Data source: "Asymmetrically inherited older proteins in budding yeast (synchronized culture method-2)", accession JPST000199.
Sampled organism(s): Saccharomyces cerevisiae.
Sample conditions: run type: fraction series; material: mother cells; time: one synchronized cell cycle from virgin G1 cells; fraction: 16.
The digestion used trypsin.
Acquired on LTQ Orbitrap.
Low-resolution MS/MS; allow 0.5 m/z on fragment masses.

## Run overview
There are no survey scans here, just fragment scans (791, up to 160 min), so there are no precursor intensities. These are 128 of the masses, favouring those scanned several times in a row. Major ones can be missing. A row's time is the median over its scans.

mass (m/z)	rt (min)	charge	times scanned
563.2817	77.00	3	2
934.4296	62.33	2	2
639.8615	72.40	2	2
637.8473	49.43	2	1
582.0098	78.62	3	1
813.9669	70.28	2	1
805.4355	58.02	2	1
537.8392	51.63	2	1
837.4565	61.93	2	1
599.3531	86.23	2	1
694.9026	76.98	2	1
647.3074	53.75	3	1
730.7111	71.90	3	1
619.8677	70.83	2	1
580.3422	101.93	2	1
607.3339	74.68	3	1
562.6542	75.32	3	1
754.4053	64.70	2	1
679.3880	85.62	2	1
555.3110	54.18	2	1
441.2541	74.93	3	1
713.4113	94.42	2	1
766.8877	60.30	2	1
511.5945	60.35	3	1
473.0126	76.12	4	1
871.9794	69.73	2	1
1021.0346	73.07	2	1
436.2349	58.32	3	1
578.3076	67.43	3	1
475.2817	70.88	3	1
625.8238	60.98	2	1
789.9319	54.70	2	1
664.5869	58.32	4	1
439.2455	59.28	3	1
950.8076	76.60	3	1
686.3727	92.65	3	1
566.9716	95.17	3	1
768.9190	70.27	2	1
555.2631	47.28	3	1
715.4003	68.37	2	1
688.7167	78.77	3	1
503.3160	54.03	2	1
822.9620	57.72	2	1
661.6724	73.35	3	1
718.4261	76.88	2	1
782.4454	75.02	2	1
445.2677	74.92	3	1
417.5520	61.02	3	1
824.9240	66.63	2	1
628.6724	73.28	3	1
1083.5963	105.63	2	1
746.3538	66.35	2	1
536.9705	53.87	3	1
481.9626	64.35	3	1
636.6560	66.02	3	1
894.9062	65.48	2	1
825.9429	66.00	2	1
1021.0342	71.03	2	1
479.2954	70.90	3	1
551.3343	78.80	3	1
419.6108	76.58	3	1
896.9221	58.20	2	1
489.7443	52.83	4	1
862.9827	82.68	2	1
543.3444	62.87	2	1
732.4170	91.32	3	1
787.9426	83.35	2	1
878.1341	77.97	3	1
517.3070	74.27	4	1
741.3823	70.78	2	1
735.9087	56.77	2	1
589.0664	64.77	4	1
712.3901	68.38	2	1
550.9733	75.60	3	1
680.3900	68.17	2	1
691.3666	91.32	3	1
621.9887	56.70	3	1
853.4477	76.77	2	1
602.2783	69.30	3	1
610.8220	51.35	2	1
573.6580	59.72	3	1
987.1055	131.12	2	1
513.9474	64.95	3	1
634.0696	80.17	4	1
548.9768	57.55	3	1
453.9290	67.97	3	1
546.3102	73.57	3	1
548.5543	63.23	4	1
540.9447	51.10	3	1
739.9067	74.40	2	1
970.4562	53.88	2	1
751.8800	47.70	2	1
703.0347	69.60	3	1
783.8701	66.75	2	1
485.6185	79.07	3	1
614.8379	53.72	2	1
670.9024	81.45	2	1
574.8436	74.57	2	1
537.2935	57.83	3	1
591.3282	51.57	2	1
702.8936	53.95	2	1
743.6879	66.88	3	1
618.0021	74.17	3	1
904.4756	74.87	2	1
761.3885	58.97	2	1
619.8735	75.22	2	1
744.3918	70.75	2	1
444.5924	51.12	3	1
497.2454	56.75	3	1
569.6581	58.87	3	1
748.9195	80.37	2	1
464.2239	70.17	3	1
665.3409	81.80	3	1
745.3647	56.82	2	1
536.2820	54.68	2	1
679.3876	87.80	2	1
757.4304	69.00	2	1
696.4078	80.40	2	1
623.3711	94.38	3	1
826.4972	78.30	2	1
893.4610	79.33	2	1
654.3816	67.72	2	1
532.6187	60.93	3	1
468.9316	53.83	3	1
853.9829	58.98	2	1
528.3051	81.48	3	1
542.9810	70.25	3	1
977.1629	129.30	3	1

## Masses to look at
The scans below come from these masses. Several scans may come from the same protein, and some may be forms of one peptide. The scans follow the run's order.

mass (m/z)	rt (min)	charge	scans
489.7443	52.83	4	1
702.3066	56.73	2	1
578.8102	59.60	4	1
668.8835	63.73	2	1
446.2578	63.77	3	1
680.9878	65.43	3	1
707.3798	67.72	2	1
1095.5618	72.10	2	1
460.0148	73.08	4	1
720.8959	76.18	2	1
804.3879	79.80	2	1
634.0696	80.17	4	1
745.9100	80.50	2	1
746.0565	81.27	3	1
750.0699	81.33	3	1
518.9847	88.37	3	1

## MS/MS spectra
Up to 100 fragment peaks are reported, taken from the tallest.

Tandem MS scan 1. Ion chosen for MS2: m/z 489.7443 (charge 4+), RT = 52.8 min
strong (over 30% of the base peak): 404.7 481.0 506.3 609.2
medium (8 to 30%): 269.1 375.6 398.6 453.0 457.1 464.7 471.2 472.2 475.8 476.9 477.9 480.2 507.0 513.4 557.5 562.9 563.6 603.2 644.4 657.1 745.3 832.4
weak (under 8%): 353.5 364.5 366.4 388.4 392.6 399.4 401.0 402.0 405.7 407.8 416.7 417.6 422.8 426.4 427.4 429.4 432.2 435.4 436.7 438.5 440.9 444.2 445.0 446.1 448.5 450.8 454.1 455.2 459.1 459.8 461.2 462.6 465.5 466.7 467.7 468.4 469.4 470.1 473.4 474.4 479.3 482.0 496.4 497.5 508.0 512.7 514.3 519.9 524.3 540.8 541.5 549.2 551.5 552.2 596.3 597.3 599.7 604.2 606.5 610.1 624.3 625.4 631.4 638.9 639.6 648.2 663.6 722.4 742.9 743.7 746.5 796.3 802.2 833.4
Explained peaks: y4 513.4, y5 +M 644.4, y6 +T 745.3, y7 +S 832.4, y15³⁺ 609.2, b2 +MH 269.1, b8²⁺ 506.3, b9²⁺ +I 562.9, b10³⁺ +S 404.7, b11²⁺ +T 657.1, y4 M+1 514.3, y6 M+1 746.5, y7 M+1 833.4
Rank 1: MHLQDK(+6.02)DHISTMC(+57.02)LSK(+6.02) (99%)
Source protein: Translation initiation factor eIF2B subunit epsilon (GCD6, P32501)

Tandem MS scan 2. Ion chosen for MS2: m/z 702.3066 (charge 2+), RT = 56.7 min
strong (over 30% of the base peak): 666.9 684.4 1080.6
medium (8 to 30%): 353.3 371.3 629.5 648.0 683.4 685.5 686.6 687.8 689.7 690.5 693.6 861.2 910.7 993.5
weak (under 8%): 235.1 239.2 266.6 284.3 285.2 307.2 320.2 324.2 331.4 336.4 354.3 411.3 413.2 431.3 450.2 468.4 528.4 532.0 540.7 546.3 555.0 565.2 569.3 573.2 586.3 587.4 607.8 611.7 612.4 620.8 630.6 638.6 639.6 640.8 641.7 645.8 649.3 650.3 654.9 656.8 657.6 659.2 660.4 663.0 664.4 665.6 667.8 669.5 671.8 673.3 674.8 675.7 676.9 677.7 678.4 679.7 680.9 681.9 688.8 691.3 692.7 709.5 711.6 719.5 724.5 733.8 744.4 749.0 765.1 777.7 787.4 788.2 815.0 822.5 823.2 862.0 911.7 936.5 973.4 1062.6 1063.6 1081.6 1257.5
Explained peaks: y3 +FHK 431.3, y4 +D 546.3, y5 +Y 709.5, y6 +I 822.5, y7 +N 936.5, y8 +G 993.5, y9 +S 1080.6, b2 +YC(+57.02) 324.2, b8 973.4, b10 +FH 1257.5, b10²⁺ 629.5, y3-H2O 413.2, y9-H2O 1062.6, b4-H2O 450.2, b5-NH3 565.2, precursor-H2O²⁺ 693.6, y9 M+1 1081.6
Rank 1: YC(+57.02)SGNIYDFHK (99%)
Source protein: Nucleoporin NUP192 (NUP192, P47054)

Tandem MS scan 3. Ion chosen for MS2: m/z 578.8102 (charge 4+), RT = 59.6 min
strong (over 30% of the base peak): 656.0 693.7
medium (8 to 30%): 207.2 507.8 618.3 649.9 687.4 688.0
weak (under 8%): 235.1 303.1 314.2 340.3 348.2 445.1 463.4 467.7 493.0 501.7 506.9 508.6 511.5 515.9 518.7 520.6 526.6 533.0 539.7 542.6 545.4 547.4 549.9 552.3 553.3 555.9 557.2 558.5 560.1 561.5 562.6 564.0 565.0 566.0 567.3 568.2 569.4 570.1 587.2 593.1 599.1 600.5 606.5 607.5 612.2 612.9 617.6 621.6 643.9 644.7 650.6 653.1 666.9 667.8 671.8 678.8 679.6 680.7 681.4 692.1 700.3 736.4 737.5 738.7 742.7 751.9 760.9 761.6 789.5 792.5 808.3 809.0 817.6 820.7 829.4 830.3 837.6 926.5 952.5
Explained peaks: y7 829.4, y8 +P 926.5, b2 +FS 235.1, a2 207.2, y19³⁺ or b13²⁺ 693.7
Rank 1: FSGTVSSDVFK(+4.03)LNPSTDK(+4.03)NEK(+4.03) (95%)
Source protein: Nucleoporin NUP2 (NUP2, P32499)

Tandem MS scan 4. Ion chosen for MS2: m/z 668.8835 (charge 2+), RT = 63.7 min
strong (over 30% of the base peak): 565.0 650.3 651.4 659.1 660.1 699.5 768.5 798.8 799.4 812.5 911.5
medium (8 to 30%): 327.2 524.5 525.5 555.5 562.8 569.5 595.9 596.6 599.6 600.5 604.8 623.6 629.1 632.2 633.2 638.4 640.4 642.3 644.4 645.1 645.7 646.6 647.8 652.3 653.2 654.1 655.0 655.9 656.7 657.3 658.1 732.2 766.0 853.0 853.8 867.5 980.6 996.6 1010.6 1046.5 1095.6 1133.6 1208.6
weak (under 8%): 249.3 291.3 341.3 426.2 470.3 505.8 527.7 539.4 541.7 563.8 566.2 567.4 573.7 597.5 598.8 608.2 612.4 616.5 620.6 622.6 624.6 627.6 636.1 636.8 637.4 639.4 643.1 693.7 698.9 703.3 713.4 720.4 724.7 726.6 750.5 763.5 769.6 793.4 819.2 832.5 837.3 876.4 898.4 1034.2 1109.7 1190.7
Explained peaks: y3 +HGK 341.3, y7 768.5, y9 +LV 980.6, y10 +D 1095.6, y11 +L 1208.6, y11²⁺ 604.8, b5 569.5, b9 996.6, b10 +H 1133.6, y7-H2O 750.5, b11²⁺ or y11-H2O²⁺ 595.9, y8 or b8 867.5, precursor-H2O²⁺ 660.1, y7 M+1 769.6
Rank 1: KLDLVGQLEHGK (99%)
Source protein: Enhancer of translation termination 1 (ETT1, Q08421)

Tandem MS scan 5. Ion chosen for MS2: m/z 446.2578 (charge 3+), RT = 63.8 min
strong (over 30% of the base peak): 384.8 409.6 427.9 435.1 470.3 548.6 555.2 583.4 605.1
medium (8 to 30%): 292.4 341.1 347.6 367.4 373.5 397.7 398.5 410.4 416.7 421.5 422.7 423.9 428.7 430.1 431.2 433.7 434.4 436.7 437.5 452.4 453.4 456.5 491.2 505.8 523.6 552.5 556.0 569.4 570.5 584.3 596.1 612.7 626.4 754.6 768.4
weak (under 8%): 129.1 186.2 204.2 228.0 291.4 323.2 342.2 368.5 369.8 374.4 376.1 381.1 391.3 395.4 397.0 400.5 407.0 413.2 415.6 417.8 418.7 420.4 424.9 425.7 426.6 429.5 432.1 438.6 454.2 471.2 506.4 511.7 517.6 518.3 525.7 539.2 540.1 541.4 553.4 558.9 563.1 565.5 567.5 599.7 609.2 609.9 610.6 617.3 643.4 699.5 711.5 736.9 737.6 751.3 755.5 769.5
The same neutral mass as scan 4, at another charge and at about the same time. Shared peaks include scan 4's b5, y3, y7 and y11²⁺.
Explained peaks: y2 +GK 204.2, y3 +H 341.1, y5 +LE 583.4, y5²⁺ 292.4, y6 +Q 711.5, y7 +G 768.4, y7²⁺ 384.8, y9²⁺ +LV 491.2, y10²⁺ +D 548.6, y11²⁺ +L 605.1, b5 569.4, b6 +G 626.4, b7 +Q 754.6, y8²⁺ or b8²⁺ 434.4, b4-H2O or y4-H2O 452.4, y4 or b4 470.3, b11²⁺ or y11-H2O²⁺ 596.1, b5 M+1 570.5, y5 M+1 584.3, b7 M+1 755.5, y7 M+1 769.5
Rank 1: KLDLVGQLEHGK (99%)
Source protein: Enhancer of translation termination 1 (ETT1, Q08421)

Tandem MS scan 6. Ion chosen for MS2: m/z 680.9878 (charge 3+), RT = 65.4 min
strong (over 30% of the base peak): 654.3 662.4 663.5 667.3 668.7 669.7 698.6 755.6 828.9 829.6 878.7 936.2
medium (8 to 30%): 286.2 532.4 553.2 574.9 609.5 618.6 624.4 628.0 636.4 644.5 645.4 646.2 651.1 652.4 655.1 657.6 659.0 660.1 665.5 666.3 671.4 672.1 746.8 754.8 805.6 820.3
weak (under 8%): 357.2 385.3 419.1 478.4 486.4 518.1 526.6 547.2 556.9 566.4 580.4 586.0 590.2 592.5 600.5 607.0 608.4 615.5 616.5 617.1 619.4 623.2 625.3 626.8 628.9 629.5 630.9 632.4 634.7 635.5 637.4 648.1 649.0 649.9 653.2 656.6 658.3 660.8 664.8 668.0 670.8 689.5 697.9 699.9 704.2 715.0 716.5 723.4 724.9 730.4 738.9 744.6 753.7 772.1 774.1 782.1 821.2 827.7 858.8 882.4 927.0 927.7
Explained peaks: y4 478.4, y5 +H 615.5, y11²⁺ 574.9, y13²⁺ +SC(+57.02) 698.6, y14²⁺ +N 755.6, y15²⁺ +F 828.9, y15³⁺ 553.2, y16²⁺ +V 878.7, y17²⁺ +D 936.2, y18³⁺ +I 662.4, b3 +GID 286.2, b4 +V 385.3, b5 +F 532.4, b13²⁺ 663.5
Rank 1: GIDVFNSC(+57.02)NSSSGTHPLSR(+6.02) (99%)
Source protein: Genetic interactor of prohibitins 3, mitochondrial (GEP3, Q08622)

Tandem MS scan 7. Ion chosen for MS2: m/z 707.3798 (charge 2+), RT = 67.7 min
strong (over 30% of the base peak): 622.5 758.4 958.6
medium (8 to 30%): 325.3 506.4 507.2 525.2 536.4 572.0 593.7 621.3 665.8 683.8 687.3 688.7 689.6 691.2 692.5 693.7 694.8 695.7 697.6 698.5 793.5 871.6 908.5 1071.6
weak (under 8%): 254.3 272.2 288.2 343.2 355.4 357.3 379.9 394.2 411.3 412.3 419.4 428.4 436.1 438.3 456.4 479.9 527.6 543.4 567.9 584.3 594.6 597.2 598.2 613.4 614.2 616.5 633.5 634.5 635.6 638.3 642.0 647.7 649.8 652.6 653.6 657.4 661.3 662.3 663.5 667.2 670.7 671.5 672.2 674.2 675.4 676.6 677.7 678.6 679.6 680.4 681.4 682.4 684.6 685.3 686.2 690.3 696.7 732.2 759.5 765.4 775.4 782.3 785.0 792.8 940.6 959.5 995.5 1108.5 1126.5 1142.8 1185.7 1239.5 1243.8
Explained peaks: y2 +IR 288.2, y3 +M 419.4, y4 +S 506.4, y5 +D 621.3, y6 +H 758.4, y7 +I 871.6, y8 +S 958.6, y9 +I 1071.6, y9²⁺ 536.4, y10²⁺ +A 572.0, y11 +T 1243.8, y11²⁺ 622.5, b3 +AVT 272.2, b4 +A 343.2, b5 +I 456.4, b6 +S 543.4, b8 +IH 793.5, b9 +D 908.5, y8-H2O 940.6, b3-H2O 254.3, b4-H2O 325.3, b5-H2O 438.3, a5 428.4, precursor-H2O²⁺ 698.5, y6 M+1 759.5, y8 M+1 959.5
Rank 1: AVTAISIHDSMIR (99%)
Source protein: Elongator complex protein 2 (ELP2, P42935)

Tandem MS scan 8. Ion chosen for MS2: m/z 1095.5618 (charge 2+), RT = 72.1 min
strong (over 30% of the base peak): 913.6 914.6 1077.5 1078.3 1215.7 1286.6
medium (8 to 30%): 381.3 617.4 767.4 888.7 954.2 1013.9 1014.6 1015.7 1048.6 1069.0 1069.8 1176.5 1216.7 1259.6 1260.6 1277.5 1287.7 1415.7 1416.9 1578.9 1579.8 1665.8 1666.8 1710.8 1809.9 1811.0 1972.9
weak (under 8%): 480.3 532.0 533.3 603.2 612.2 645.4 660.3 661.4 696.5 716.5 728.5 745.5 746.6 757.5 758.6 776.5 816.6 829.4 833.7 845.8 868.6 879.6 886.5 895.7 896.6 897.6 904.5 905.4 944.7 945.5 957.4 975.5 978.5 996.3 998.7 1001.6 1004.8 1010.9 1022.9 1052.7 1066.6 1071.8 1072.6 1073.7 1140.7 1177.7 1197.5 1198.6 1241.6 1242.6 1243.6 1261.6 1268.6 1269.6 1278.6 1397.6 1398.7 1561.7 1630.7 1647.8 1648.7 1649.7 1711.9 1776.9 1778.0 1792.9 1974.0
Explained peaks: y3 +YAK 381.3, y4 +V 480.3, y5 +H 617.4, y6 +Q 745.5, y7 +A 816.6, y8 +P 913.6, y9 +T 1014.6, y11 +NS 1215.7, y12 +A 1286.6, y13 +E 1415.7, y14 +Y 1578.9, y15 +S 1665.8, y17²⁺ +LQ 954.2, b8 904.5, b9 +A 975.5, b11 +NS 1176.5, b16 1710.8, b17 +V 1809.9, b18 +Y 1972.9, y11-H2O 1197.5, y11-NH3 1198.6, y12-H2O 1268.6, y12-NH3 1269.6, y13-H2O 1397.6, y13-NH3 1398.7, y14-NH3 1561.7, y15-H2O 1647.8, y15-NH3 1648.7, y16-NH3 1776.9, b7-H2O 757.5, b7-NH3 758.6, b8-H2O 886.5, b12-H2O 1259.6, b12-NH3 1260.6, b17-NH3 1792.9, b8 M+1 905.4, y8 M+1 914.6, y9 M+1 1015.7, b11 M+1 1177.7, y11 M+1 1216.7, b12-NH3 M+1 1261.6, y12 M+1 1287.7, y13 M+1 1416.9, y14 M+1 1579.8, y15-NH3 M+1 1649.7, y15 M+1 1666.8, b16 M+1 1711.9, y16-NH3 M+1 1778.0, b17 M+1 1811.0, b18 M+1 1974.0
Rank 1: GLILQSYEANSTPAQHVYAK (99%)
Source protein: NAD-dependent malic enzyme, mitochondrial (MAE1, P36013)

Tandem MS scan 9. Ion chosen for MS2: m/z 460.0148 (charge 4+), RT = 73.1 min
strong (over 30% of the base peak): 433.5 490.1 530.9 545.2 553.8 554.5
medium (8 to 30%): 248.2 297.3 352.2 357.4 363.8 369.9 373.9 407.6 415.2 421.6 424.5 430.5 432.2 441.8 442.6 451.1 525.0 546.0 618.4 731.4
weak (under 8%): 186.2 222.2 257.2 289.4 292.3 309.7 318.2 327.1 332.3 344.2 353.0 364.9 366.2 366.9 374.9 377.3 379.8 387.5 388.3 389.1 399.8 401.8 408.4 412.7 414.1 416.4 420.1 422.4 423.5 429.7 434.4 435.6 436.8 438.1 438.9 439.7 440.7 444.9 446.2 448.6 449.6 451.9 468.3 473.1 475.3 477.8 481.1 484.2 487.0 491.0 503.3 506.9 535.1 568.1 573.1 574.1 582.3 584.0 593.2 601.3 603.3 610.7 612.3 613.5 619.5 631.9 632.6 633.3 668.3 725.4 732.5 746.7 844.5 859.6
Explained peaks: y7²⁺ 433.5, y8²⁺ +I 490.1, y9²⁺ +Q 553.8, y9³⁺ 369.9, y10³⁺ +I 407.6, y14³⁺ 530.9, b2 +LK(+6.02) 248.2, b6 618.4, b7 +I 731.4, b8 +Q 859.6, b8²⁺ 430.5, b6 M+1 619.5, b7 M+1 732.5
Rank 1: LK(+6.02)PASDIQILYDHGVR(+6.02) (98%)
Source protein: Pyridoxal phosphate homeostasis protein (YBL036C, P38197)

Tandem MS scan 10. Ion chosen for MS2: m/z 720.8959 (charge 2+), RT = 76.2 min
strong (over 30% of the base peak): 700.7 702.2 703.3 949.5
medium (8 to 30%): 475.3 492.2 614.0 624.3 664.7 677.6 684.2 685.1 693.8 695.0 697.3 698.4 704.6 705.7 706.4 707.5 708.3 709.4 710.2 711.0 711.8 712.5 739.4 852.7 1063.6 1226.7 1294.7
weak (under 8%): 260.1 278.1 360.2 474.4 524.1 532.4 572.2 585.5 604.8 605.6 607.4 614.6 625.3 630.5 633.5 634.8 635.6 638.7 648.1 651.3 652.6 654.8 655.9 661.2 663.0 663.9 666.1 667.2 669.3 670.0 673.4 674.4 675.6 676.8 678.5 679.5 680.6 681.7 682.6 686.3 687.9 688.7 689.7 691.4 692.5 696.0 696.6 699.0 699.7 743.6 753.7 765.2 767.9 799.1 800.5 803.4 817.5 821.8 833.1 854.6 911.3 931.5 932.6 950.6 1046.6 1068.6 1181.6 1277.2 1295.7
Explained peaks: y5 624.3, y6 +D 739.4, y7 +L 852.7, y8 +P 949.5, y9 +N 1063.6, y10 +Y 1226.7, y10²⁺ 614.0, b4 492.2, b7 +PLD 817.5, b9 +NH 1068.6, b10 +L 1181.6, b11 +L 1294.7, y5-NH3 607.4, y9-NH3 1046.6, b3-H2O 360.2, b5-NH3 572.2, a6 674.4, y8²⁺ or b4-NH3 475.3, precursor-H2O²⁺ 711.8, y5 M+1 625.3, y8 M+1 950.6, b11 M+1 1295.7
Rank 1: LTYNPLDNHLLK (99%)
Source protein: Protein EMP46 (EMP46, Q12396)

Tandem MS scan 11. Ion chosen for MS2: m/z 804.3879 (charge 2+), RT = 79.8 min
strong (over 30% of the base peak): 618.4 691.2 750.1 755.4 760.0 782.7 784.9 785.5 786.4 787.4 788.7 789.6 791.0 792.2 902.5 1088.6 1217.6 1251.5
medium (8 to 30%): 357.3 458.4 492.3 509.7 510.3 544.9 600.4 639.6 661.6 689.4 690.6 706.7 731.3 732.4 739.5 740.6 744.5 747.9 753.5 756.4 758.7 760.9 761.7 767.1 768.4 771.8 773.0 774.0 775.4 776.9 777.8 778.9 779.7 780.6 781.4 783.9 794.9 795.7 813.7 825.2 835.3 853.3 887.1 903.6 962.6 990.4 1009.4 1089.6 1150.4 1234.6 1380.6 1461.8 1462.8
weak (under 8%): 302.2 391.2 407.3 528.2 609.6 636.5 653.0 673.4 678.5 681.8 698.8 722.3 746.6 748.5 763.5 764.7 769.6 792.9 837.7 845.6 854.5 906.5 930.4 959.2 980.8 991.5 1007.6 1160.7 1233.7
Explained peaks: y3 +PIK 357.3, y4 +T 458.4, y5 +C(+57.02) 618.4, y6 +H 755.4, y7 +F 902.5, y8 +W 1088.6, y8²⁺ 544.9, y9 +E 1217.6, y9²⁺ 609.6, y10 +Y 1380.6, y10²⁺ 691.2, y11²⁺ +N 747.9, b3 +INY 391.2, b6 +EWF 853.3, b7 +H 990.4, b8 +C(+57.02) 1150.4, b9 +T 1251.5, b11 +PI 1461.8, y10-H2O²⁺ 681.8, b5-NH3 689.4, b9-H2O 1233.7, b9-NH3 1234.6, a4 492.3, a5 678.5, y5-H2O or y9-H2O²⁺ 600.4, y6 M+1 756.4, b6 M+1 854.5, y7 M+1 903.6, b7 M+1 991.5, y8 M+1 1089.6, b11 M+1 1462.8
Rank 1: INYEWFHC(+57.02)TPIK (99%)
Source protein: Ceramide synthase subunit LIP1 (LIP1, Q03579)

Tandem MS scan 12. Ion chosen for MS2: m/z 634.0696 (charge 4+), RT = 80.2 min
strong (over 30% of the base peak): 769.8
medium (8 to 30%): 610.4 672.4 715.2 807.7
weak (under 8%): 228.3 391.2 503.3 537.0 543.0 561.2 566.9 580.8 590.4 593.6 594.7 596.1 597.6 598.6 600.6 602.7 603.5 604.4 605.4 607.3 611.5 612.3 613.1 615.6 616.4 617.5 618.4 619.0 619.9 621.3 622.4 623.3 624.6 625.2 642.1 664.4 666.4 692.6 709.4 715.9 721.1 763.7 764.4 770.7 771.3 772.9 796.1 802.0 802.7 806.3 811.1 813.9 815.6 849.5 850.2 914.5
Explained peaks: y8 815.6, y12²⁺ 642.1, y16³⁺ 610.4, y17³⁺ +W 672.4, y18³⁺ +E 715.2, y19³⁺ +Y 769.8, y20³⁺ +N 807.7
Rank 1: INYEWFHC(+57.02)TPIKEPQSGSVIK (99%)
Source protein: Ceramide synthase subunit LIP1 (LIP1, Q03579)

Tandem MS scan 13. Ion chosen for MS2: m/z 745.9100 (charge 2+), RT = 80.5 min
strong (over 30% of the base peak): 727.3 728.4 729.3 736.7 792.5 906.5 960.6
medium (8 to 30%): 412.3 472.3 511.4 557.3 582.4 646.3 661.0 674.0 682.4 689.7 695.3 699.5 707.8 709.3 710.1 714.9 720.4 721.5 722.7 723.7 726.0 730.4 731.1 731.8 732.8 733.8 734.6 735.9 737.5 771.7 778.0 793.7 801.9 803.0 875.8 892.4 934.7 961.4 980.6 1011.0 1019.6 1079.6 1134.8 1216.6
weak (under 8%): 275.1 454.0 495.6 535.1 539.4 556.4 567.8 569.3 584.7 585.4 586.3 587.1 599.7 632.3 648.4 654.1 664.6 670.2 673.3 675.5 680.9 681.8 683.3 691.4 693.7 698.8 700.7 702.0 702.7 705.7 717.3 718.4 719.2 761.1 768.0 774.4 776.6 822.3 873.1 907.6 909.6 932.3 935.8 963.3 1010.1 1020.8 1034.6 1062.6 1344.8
Explained peaks: y2 +QK 275.1, y3 +H 412.3, y4 +V 511.4, y5 +A 582.4, y6 +I 695.3, y7 +P 792.5, y8 +N 906.5, y9 +L 1019.6, y10 +D 1134.8, y11²⁺ +W 661.0, y12²⁺ +G 689.7, b4 472.3, b5 +L 585.4, b6 +N 699.5, b8 +PI 909.6, b9 +A 980.6, b10 +V 1079.6, b11 +H 1216.6, b12 +Q 1344.8, b6-NH3 682.4, b8-NH3 892.4, b10-NH3 1062.6, a5 557.3, precursor-H2O²⁺ 736.7, b6-NH3 M+1 683.3, y7 M+1 793.7, y8 M+1 907.6, y9 M+1 1020.8
Rank 1: IGWDLNPIAVHQK (99%)
Source protein: Probable ATP-dependent RNA helicase DHR1 (ECM16, Q04217)

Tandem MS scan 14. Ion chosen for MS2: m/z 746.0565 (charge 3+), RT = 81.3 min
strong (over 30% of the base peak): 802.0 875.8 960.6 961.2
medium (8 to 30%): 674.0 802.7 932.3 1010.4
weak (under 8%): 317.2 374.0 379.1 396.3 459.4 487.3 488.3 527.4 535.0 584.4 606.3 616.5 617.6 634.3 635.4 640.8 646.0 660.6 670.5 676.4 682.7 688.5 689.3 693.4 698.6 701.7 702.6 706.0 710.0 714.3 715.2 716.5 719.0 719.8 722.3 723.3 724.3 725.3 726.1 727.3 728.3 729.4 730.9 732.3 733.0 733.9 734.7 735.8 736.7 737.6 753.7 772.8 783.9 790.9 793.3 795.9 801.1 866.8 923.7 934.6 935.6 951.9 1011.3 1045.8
Explained peaks: y8 923.7, y15²⁺ 802.0, y16²⁺ +F 875.8, y17²⁺ +I 932.3, y18²⁺ +G 960.6, y19²⁺ +V 1010.4, y19³⁺ 674.0, b5 487.3, b6 +F 634.3, b20²⁺ 1045.8, b5 M+1 488.3, b6 M+1 635.4
Rank 1: GC(+57.02)VGIFPEGGSHDRPSLLPIK (99%)
Source protein: Glycerol-3-phosphate O-acyltransferase 2 (GPT2, P36148)

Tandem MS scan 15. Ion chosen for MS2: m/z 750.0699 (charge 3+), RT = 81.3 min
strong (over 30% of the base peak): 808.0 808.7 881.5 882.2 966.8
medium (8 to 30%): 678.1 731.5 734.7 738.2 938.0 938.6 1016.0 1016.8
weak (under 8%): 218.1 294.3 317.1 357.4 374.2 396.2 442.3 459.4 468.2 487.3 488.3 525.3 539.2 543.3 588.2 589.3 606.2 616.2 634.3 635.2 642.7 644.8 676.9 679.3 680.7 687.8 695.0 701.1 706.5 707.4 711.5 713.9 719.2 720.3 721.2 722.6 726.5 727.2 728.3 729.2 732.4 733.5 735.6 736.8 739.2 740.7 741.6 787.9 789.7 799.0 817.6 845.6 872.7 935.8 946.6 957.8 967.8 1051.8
Compared with scan 14, this peptide measures about 12.04 Da heavier. Recurring here: scan 14's b5 and b6. Moved by the same mass, divided by the ion's charge: that scan's y8 to 935.8, y15²⁺ to 808.0, y16²⁺ to 881.5, y17²⁺ to 938.0, y18²⁺ to 966.8.
Explained peaks: y8 935.8, y13²⁺ 695.0, y15²⁺ +PE 808.0, y16²⁺ +F 881.5, y17²⁺ +I 938.0, y18²⁺ +G 966.8, y19²⁺ +V 1016.0, y19³⁺ 678.1, b3 +GC(+57.02)V 317.1, b4 +G 374.2, b5 +I 487.3, b6 +F 634.3, b7 +P 731.5, b14²⁺ 738.2, b5 M+1 488.3, b6 M+1 635.2
Rank 1: GC(+57.02)VGIFPEGGSHDR(+6.02)PSLLPIK(+6.02) (99%)
Source protein: Glycerol-3-phosphate O-acyltransferase 2 (GPT2, P36148)

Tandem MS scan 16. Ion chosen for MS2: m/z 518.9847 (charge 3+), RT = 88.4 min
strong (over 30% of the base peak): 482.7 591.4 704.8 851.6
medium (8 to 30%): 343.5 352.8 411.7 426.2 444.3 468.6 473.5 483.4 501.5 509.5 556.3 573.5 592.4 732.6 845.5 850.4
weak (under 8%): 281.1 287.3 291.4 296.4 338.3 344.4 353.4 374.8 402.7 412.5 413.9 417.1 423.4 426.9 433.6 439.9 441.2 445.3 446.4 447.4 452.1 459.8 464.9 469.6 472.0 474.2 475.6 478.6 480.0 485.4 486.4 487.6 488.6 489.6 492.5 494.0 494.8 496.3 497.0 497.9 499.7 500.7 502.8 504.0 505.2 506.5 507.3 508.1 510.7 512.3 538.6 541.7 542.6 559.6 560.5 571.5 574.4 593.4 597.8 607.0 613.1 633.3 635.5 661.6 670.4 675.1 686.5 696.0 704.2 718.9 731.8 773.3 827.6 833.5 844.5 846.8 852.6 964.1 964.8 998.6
Explained peaks: none
Rank 1: no confident match

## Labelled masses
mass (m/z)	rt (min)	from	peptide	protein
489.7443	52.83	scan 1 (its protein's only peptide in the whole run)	MHLQDK(+6.02)DHISTMC(+57.02)LSK(+6.02)	GCD6 (rests on one peptide)
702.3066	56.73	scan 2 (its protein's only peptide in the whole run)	YC(+57.02)SGNIYDFHK	NUP192 (rests on one peptide)
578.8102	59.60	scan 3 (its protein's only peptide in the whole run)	FSGTVSSDVFK(+4.03)LNPSTDK(+4.03)NEK(+4.03)	NUP2 (rests on one peptide)
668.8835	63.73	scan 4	KLDLVGQLEHGK	ETT1
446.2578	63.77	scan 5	KLDLVGQLEHGK	ETT1
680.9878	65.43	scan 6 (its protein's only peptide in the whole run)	GIDVFNSC(+57.02)NSSSGTHPLSR(+6.02)	GEP3 (rests on one peptide)
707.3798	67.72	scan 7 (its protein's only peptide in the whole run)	AVTAISIHDSMIR	ELP2 (rests on one peptide)
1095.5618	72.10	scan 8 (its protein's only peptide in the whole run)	GLILQSYEANSTPAQHVYAK	MAE1 (rests on one peptide)
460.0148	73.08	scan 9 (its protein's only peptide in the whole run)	LK(+6.02)PASDIQILYDHGVR(+6.02)	YBL036C (rests on one peptide)
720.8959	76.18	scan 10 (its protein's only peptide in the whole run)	LTYNPLDNHLLK	EMP46 (rests on one peptide)
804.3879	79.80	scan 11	INYEWFHC(+57.02)TPIK	LIP1
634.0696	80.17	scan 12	INYEWFHC(+57.02)TPIKEPQSGSVIK	LIP1
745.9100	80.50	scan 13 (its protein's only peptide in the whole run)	IGWDLNPIAVHQK	ECM16 (rests on one peptide)
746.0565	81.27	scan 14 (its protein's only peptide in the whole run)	GC(+57.02)VGIFPEGGSHDRPSLLPIK	GPT2 (rests on one peptide)
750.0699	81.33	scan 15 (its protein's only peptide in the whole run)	GC(+57.02)VGIFPEGGSHDR(+6.02)PSLLPIK(+6.02)	GPT2 (rests on one peptide)
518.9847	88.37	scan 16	unknown	-

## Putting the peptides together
- Scans 11 and 12: 2 peptides of Ceramide synthase subunit LIP1 (LIP1, Q03579). These scans cover residues 46-66 of its 150 residues.